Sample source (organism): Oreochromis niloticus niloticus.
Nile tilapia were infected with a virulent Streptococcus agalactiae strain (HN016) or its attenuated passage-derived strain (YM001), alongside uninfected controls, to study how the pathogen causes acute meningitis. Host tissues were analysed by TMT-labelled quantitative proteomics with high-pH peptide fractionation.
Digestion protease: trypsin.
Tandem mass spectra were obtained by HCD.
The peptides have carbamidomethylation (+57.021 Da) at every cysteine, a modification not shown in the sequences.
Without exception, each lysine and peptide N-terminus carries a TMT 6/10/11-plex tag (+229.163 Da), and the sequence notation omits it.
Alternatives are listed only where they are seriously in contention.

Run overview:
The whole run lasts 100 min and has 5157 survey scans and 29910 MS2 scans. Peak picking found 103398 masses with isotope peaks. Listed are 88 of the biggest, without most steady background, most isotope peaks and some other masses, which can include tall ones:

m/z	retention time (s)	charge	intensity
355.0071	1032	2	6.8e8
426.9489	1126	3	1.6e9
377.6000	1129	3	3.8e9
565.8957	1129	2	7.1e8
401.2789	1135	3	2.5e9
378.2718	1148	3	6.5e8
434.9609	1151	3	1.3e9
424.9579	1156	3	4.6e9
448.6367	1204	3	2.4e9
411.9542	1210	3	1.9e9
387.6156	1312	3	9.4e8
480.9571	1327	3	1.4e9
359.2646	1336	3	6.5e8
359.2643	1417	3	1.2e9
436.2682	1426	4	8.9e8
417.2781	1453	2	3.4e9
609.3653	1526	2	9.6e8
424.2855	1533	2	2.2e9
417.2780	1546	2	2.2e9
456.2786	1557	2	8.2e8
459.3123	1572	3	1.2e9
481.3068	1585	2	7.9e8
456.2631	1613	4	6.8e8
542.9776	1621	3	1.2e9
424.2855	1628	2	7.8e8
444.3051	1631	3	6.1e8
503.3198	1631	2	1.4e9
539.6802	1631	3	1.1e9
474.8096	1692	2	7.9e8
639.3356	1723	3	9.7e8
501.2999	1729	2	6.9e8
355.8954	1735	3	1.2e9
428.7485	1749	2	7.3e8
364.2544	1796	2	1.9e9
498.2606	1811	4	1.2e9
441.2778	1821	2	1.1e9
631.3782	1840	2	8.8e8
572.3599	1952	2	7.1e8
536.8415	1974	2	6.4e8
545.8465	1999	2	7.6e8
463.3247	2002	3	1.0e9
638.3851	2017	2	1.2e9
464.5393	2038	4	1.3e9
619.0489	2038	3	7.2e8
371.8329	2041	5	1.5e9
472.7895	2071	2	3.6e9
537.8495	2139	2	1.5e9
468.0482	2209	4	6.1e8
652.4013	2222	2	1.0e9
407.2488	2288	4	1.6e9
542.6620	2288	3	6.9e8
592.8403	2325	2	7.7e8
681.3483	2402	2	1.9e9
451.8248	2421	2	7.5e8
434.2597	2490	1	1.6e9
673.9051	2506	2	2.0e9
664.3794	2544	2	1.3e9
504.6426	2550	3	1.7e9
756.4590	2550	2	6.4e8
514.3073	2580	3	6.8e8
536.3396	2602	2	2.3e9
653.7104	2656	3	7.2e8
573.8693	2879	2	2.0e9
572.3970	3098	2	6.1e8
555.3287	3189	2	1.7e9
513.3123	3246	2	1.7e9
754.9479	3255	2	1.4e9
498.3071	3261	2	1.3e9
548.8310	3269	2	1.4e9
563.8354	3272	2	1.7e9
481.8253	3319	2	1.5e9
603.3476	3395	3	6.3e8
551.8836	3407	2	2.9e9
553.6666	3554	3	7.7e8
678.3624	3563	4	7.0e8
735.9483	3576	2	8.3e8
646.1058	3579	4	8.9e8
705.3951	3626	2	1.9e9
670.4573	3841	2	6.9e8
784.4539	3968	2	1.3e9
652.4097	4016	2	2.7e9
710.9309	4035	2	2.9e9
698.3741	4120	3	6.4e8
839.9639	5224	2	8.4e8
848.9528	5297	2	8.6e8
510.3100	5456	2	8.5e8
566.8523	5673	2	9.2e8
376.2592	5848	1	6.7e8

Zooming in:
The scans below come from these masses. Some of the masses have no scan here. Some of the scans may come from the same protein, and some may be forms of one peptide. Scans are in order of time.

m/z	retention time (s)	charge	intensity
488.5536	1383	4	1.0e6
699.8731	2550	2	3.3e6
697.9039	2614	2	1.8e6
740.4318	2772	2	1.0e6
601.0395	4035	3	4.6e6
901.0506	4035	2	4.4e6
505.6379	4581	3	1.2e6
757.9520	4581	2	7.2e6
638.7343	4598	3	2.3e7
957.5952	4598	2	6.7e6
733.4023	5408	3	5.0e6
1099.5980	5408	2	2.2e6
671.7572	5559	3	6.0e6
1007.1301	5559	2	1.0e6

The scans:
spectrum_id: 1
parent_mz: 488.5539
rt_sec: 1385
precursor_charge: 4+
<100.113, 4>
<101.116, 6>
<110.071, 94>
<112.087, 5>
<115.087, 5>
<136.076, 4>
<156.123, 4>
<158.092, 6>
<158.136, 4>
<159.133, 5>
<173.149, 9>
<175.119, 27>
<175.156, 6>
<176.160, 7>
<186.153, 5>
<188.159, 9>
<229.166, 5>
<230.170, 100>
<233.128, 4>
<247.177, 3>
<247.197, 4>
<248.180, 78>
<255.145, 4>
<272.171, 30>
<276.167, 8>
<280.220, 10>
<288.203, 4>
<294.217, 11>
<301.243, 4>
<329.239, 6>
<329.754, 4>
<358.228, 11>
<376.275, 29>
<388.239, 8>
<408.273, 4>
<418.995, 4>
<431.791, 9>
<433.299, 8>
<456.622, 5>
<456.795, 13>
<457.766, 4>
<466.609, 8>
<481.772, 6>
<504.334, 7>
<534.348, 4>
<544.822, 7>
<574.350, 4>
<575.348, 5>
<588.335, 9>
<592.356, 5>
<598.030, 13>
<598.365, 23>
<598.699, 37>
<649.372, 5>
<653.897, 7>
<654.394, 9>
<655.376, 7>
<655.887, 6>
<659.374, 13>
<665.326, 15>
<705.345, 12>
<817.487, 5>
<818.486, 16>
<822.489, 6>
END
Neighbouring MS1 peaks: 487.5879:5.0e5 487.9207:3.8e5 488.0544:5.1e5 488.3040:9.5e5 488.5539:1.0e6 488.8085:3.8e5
Assignment: no reliable match

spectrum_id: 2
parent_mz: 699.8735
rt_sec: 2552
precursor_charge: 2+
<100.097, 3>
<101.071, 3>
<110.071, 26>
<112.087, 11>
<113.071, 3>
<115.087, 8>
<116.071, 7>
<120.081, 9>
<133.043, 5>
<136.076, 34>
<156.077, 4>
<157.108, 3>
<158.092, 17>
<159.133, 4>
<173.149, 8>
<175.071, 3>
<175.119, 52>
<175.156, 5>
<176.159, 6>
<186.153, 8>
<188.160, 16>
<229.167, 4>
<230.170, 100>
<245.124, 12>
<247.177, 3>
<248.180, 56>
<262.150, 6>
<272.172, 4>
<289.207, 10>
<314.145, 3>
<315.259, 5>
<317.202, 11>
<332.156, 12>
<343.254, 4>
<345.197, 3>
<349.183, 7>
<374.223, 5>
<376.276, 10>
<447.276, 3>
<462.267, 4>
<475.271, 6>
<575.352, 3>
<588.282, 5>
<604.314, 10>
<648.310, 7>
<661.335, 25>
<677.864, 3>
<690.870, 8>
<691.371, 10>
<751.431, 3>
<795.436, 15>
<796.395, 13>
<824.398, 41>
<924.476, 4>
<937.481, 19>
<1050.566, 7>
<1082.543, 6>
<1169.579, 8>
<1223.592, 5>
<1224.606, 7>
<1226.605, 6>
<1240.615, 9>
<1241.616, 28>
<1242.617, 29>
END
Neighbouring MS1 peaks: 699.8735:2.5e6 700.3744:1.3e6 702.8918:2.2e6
Assignment: SGTEGYILSSR
Confidence: secure, 99%
Peaks accounted for:
112.087 Imm-R-NH3
136.076 Imm-Y
157.108 y1-H2O
158.092 y1-NH3
175.071 int. SS
175.119 y1
230.170 cleaved tag
245.124 y2-NH3
262.150 y2
289.207 a1
317.202 b1
332.156 y3-NH3
349.183 y3
374.223 b2
447.276 a3
462.267 y4
475.271 b3
575.352 y5
604.314 b4
661.335 b5
690.870 prec-H2O^2
691.371 prec-H2O^2 isotope
795.436 y7
824.398 b6
924.476 y8
937.481 b7
1050.566 b8
1082.543 y10

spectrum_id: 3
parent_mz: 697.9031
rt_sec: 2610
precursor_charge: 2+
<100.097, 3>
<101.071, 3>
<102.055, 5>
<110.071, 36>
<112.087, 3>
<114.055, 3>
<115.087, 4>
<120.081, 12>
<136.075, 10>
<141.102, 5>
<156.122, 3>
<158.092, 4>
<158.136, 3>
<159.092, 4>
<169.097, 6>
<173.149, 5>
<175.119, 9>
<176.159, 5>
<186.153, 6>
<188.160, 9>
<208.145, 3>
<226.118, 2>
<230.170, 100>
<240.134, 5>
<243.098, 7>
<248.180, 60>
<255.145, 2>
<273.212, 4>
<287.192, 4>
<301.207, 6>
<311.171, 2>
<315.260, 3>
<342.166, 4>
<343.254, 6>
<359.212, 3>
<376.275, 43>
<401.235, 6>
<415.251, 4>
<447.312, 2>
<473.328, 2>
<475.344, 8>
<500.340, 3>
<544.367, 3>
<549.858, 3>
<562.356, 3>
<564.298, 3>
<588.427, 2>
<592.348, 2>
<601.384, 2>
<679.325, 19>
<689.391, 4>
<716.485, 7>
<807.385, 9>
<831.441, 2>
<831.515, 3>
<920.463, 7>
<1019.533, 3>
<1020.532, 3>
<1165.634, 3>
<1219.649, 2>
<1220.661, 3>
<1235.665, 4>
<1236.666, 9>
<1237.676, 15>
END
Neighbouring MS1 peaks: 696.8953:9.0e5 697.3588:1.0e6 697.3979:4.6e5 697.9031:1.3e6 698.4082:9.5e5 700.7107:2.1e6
Assignment: GNYDQIVK
Confidence: secure, 99%
Peaks accounted for:
101.071 Imm-Q
136.075 Imm-Y
230.170 cleaved tag
287.192 b1
376.275 y1
401.235 b2
475.344 y2
564.298 b3
588.427 y3
679.325 b4
689.391 prec-NH3^2
716.485 y4
807.385 b5
831.515 y5
920.463 b6
1019.533 b7
1020.532 b7 isotope

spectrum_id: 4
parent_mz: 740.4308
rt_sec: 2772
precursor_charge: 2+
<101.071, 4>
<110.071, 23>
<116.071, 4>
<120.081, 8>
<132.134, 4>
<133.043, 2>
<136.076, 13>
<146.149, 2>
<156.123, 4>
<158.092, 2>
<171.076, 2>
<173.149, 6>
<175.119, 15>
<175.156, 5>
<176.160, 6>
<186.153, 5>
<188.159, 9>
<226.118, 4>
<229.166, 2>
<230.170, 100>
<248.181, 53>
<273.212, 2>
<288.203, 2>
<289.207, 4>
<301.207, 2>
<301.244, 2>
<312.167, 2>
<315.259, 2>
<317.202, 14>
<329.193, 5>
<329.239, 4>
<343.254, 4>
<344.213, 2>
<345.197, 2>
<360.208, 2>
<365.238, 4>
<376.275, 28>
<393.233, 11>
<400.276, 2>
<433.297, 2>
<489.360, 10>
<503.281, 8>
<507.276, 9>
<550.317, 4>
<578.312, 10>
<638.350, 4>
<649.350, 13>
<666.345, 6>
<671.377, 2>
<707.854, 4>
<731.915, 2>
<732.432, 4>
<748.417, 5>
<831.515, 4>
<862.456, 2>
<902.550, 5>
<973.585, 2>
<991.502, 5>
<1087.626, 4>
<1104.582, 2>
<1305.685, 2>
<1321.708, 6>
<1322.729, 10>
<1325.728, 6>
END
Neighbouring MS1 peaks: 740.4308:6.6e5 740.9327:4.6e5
Assignment: YNAAVNEIK
Confidence: secure, 99%
Peaks accounted for:
136.076 Imm-Y
230.170 cleaved tag
365.238 a1
376.275 y1
393.233 b1
489.360 y2
507.276 b2
550.317 a3
578.312 b3
649.350 b4
731.915 prec-NH3^2
748.417 b5
831.515 y5
862.456 b6
902.550 y6
973.585 y7
991.502 b7
1087.626 y8
1104.582 b8

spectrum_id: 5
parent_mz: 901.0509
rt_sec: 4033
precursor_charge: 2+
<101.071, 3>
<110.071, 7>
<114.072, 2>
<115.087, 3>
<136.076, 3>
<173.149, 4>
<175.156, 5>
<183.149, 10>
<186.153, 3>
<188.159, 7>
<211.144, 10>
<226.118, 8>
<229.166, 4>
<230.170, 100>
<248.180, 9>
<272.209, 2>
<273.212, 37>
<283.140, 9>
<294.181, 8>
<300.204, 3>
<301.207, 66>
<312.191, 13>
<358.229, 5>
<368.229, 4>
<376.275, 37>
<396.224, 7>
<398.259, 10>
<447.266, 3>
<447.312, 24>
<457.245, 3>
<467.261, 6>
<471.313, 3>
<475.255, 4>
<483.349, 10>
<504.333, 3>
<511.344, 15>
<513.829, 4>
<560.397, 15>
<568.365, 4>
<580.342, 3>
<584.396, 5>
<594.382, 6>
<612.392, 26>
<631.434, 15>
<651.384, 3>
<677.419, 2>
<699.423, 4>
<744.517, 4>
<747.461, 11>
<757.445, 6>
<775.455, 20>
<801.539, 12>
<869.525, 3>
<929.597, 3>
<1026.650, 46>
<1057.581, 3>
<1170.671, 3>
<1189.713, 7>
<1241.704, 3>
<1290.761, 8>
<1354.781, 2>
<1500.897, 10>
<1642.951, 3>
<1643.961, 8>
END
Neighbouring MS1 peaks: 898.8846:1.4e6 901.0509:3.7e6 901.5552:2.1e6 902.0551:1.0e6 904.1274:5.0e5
Assignment: APITYPQGLALAK
Confidence: secure, 99%
Peaks accounted for:
101.071 Imm-Q
136.076 Imm-Y
183.149 int. PI-CO
211.144 int. PI
226.118 int. PQ
230.170 cleaved tag
273.212 a1
283.140 int. PQG
294.181 int. PIT-H2O
301.207 b1
312.191 int. PIT
376.275 y1
396.224 int. PQGL
398.259 b2
447.312 y2
467.261 int. PQGLA
475.255 int. PITY
483.349 a3
511.344 b3
513.829 y8^2
560.397 y3
580.342 int. PQGLAL
584.396 a4
594.382 b4-H2O
612.392 b4
631.434 y4
744.517 y5
747.461 a5
757.445 b5-H2O
775.455 b5
801.539 y6
929.597 y7
1026.650 y8
1057.581 b8
1170.671 b9
1189.713 y9
1241.704 b10
1290.761 y10
1354.781 b11
1500.897 y12

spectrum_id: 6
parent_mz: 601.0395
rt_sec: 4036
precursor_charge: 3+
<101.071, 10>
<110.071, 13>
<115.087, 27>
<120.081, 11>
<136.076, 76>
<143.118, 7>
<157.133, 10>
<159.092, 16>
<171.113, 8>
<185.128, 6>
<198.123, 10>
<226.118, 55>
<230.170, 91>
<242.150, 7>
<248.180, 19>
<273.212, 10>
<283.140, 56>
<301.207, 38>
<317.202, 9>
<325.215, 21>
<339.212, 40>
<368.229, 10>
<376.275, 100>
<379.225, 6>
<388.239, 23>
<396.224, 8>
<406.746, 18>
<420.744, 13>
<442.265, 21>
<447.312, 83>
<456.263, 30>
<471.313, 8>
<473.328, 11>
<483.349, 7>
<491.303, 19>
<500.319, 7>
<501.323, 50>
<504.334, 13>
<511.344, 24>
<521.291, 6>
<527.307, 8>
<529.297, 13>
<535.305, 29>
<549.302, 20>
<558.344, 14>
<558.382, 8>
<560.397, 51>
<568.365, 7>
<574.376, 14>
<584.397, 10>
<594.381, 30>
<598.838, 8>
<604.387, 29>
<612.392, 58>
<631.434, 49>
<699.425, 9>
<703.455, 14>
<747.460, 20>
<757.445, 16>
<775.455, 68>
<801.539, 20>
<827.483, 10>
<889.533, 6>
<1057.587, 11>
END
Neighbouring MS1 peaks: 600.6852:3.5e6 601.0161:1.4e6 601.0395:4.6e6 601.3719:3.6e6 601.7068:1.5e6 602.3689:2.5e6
The same neutral mass as scan 5, in a different charge state and at about the same time. Recurring here: scan 5's b4, b5, b8, y1, y2, y3, y4 and y6.
Assignment: APITYPQGLALAK
Confidence: secure, 99%
Peaks accounted for:
101.071 Imm-Q
136.076 Imm-Y
143.118 int. GL-CO
157.133 int. LA-CO
171.113 int. GL
185.128 int. LA
198.123 int. PQ-CO
226.118 int. PQ
230.170 cleaved tag
242.150 int. GLA
273.212 a1
283.140 int. PQG
301.207 b1
376.275 y1
396.224 int. PQGL
447.312 y2
483.349 a3
511.344 b3
560.397 y3
584.397 a4
594.381 b4-H2O
612.392 b4
631.434 y4
747.460 a5
757.445 b5-H2O
775.455 b5
801.539 y6
1057.587 b8

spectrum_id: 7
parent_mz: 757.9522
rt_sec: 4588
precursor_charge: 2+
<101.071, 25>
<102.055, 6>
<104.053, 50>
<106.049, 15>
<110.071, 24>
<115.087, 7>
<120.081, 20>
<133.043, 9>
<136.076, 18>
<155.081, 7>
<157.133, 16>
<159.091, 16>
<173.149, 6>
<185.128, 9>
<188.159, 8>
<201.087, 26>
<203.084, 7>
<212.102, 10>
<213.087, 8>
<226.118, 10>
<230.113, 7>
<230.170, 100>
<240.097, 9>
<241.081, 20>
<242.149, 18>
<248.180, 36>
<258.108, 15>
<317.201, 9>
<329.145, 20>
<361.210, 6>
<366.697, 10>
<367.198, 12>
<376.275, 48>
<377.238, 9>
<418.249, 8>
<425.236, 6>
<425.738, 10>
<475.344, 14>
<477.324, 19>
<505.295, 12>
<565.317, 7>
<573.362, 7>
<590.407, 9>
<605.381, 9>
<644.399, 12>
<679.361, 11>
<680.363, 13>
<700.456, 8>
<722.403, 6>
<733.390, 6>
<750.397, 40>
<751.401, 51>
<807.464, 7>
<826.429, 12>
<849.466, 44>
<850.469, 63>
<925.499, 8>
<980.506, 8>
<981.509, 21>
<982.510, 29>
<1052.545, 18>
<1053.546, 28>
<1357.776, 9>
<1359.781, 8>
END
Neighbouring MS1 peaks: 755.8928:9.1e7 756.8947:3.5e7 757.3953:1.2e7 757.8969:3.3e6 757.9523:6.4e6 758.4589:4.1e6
Assignment: STFFNVLTK
Confidence: probable, 90%
Peaks accounted for:
120.081 Imm-F
230.170 cleaved tag
317.201 b1
376.275 y1
418.249 b2
477.324 y2
565.317 b3
590.407 y3
826.429 b5
925.499 b6

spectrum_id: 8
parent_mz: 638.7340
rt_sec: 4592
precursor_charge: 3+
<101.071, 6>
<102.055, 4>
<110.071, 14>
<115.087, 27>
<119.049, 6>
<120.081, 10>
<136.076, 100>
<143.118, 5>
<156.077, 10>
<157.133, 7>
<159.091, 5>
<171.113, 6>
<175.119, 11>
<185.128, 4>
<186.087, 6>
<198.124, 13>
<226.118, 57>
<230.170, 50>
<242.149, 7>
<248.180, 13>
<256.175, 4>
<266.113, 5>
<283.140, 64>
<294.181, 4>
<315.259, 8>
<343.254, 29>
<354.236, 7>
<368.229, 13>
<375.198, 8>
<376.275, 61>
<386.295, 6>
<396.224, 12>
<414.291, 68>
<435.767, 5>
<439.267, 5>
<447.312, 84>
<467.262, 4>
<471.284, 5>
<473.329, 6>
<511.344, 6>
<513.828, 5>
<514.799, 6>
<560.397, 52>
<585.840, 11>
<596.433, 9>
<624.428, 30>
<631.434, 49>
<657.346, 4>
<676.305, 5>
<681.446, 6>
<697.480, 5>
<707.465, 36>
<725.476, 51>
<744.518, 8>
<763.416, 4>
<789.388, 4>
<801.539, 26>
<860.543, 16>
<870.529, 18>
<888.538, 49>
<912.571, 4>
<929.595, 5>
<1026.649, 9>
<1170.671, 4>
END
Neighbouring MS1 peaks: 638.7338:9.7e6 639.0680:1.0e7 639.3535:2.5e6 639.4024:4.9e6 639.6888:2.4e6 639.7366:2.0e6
Relative to scan 6, the neutral mass is about 113.08 Da heavier. Shared peaks include that scan's y1, y2, y3, y4 and y6. Shifted by that mass: that scan's b1 to 414.291 (b2 here), b3 to 624.428 (b4 here), b4 to 725.476 (b5 here), b5 to 888.538 (b6 here), b8 to 1170.671 (b9 here).
Assignment: LAPITYPQGLALAK
Confidence: secure, 99%
Peaks accounted for:
101.071 Imm-Q
136.076 Imm-Y
143.118 int. GL-CO
157.133 int. LA-CO
171.113 int. GL
185.128 int. LA
186.087 int. QG
198.124 int. PQ-CO
226.118 int. PQ
230.170 cleaved tag
242.149 int. GLA
283.140 int. PQG
315.259 a1
343.254 b1
376.275 y1
386.295 a2
396.224 int. PQGL
414.291 b2
447.312 y2
467.262 int. PQGLA
511.344 b3
513.828 y8^2
560.397 y3
596.433 a4
624.428 b4
631.434 y4
697.480 a5
707.465 b5-H2O
725.476 b5
744.518 y5
801.539 y6
860.543 a6
870.529 b6-H2O
888.538 b6
912.571 y7-NH3
929.595 y7
1026.649 y8
1170.671 b9

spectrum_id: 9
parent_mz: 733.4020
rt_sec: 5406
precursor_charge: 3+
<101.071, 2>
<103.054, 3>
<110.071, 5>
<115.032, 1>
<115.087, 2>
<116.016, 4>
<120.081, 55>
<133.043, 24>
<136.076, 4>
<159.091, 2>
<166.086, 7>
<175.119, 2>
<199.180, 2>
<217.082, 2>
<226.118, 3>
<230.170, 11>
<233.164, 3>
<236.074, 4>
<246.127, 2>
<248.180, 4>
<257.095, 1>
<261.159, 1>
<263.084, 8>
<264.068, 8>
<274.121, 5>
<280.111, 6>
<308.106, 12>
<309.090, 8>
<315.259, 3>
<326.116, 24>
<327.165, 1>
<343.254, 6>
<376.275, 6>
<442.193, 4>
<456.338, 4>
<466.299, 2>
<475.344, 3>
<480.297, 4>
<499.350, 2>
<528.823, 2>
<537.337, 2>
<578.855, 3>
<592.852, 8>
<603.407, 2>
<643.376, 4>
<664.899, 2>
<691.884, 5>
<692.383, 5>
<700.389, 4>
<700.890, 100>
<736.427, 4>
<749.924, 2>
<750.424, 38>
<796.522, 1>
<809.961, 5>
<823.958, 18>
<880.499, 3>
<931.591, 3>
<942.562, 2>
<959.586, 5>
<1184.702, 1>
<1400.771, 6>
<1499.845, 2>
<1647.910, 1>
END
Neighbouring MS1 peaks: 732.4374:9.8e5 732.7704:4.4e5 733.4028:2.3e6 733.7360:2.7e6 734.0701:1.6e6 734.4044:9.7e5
Assignment: LRPLSYPQTDVFLICF
Confidence: secure, 99%
Peaks accounted for:
101.071 Imm-Q
120.081 Imm-F
133.043 Imm-C(cam)
136.076 Imm-Y
166.086 y1
217.082 int. TD
226.118 int. PQ
230.170 cleaved tag
233.164 int. FL-CO
246.127 int. IC-CO
261.159 int. FL
274.121 int. IC
308.106 y2-H2O
315.259 a1
326.116 y2
327.165 int. PQT
343.254 b1
442.193 int. PQTD
480.297 b6^2
499.350 b2
528.823 b7^2
592.852 b8^2
643.376 b9^2
691.884 b10-H2O^2
692.383 b10-NH3^2
700.890 b10^2
750.424 b11^2
796.522 b5
823.958 b12^2
880.499 b13^2
931.591 a6
942.562 b6-NH3
959.586 b6
1184.702 b8
1400.771 b10
1499.845 b11

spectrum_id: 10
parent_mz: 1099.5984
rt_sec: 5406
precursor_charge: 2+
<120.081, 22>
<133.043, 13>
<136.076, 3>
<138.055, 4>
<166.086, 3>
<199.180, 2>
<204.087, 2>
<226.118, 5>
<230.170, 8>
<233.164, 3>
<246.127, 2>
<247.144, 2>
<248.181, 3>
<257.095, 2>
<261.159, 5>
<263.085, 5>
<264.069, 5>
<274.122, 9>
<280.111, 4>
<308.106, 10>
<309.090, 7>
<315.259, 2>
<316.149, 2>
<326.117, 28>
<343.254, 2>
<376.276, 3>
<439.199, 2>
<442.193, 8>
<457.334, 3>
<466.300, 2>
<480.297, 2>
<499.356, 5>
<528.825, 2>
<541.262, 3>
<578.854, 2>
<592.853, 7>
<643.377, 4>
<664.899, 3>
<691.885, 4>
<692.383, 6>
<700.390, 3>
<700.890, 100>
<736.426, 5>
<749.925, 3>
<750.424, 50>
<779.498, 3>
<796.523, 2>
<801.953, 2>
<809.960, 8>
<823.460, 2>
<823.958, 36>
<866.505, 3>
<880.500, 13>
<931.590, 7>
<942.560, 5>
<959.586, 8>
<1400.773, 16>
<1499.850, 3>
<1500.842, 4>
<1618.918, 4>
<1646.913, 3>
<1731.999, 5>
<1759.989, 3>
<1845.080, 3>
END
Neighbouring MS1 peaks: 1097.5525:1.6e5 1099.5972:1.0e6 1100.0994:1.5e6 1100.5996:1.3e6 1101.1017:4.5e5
Same neutral mass as scan 9, at another charge and at about the same time. The peaks in common include that scan's b10, b10^2, b11, b11^2, b12^2, b13^2, y1 and y2.
Assignment: LRPLSYPQTDVFLICF
Confidence: secure, 99%
Peaks accounted for:
120.081 Imm-F
133.043 Imm-C(cam)
136.076 Imm-Y
166.086 y1
226.118 int. PQ
230.170 cleaved tag
233.164 int. FL-CO
246.127 int. IC-CO
247.144 int. VF
261.159 int. FL
274.122 int. IC
308.106 y2-H2O
315.259 a1
316.149 int. TDV
326.117 y2
343.254 b1
439.199 y3
442.193 int. PQTD
499.356 b2
541.262 int. PQTDV
592.853 b8^2
643.377 b9^2
691.885 b10-H2O^2
692.383 b10-NH3^2
700.890 b10^2
750.424 b11^2
779.498 b5-NH3
796.523 b5
823.958 b12^2
880.500 b13^2
931.590 a6
942.560 b6-NH3
959.586 b6
1400.773 b10
1499.850 b11
1500.842 b11 isotope
1618.918 a12
1646.913 b12
1731.999 a13
1759.989 b13

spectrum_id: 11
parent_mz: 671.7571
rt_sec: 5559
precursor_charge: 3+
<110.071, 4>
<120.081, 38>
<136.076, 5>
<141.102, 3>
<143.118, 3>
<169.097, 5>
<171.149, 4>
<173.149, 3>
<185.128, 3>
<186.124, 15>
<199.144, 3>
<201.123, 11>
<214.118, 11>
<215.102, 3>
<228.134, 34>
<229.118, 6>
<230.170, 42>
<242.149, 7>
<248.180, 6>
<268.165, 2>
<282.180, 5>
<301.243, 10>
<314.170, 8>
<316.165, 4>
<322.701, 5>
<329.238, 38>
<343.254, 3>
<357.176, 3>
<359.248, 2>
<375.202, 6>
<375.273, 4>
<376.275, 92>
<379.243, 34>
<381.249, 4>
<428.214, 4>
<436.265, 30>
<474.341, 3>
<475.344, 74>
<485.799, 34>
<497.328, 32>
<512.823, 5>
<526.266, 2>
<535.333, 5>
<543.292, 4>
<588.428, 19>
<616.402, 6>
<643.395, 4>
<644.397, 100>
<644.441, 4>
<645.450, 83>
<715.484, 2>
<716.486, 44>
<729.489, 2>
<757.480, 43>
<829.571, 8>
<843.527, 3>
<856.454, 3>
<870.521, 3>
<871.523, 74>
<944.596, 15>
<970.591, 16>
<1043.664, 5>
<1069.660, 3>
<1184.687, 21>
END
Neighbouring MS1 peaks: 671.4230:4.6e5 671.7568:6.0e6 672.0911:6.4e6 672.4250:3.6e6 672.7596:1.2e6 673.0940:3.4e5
Assignment: VPAFLNVVDIAGLVK
Confidence: secure, 99%
Peaks accounted for:
120.081 Imm-F
141.102 int. PA-CO
169.097 int. PA
171.149 int. VV-CO
185.128 int. IA
186.124 int. NV-CO
199.144 int. VV
201.123 int. DI-CO
214.118 int. NV
215.102 int. VD
228.134 int. LN
229.118 int. DI
230.170 cleaved tag
242.149 int. IAG
301.243 a1
314.170 int. VVD
316.165 int. PAF
329.238 b1
357.176 int. DIAG
359.248 y1-NH3
375.202 int. FLN
376.275 y1
428.214 int. NVVD
475.344 y2
497.328 b3
543.292 int. PAFLN
588.428 y3
616.402 a4
644.397 b4
645.450 y4
716.486 y5
729.489 a5
757.480 b5
829.571 y6
843.527 a6
871.523 b6
944.596 y7
970.591 b7
1043.664 y8
1069.660 b8
1184.687 b9

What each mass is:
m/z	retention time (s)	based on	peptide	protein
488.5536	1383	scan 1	unassigned	-
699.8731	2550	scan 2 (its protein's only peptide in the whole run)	SGTEGYILSSR	CRLF3 (rests on one peptide)
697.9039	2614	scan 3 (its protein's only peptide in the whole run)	GNYDQIVK	Tripartite motif-containing protein 35 (A0A669BGG0) (rests on one peptide)
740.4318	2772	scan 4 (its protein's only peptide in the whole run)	YNAAVNEIK	SLMAP (rests on one peptide)
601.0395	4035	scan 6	APITYPQGLALAK	RAC2
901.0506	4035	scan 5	APITYPQGLALAK	RAC2
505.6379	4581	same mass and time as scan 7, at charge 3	STFFNVLTK	Obg-like ATPase 1 (I3IYA5)
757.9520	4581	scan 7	STFFNVLTK	Obg-like ATPase 1 (I3IYA5)
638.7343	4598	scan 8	LAPITYPQGLALAK	RAC2
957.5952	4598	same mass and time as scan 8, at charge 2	LAPITYPQGLALAK	RAC2
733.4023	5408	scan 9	LRPLSYPQTDVFLICF	RAC2
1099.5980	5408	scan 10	LRPLSYPQTDVFLICF	RAC2
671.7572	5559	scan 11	VPAFLNVVDIAGLVK	Obg-like ATPase 1 (I3IYA5)
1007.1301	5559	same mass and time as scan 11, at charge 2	VPAFLNVVDIAGLVK	Obg-like ATPase 1 (I3IYA5)

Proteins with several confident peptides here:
- Scans 5, 6, 8, 9 and 10: 3 peptides of small monomeric GTPase (RAC2, I3KJS3). These scans cover residues 80-95 and 147-160 of its 205 residues.
- Scans 7 and 11: 2 peptides of Obg-like ATPase 1 (LOC100712451, I3IYA5). These scans cover residues 35-43 and 83-97 of its 395 residues.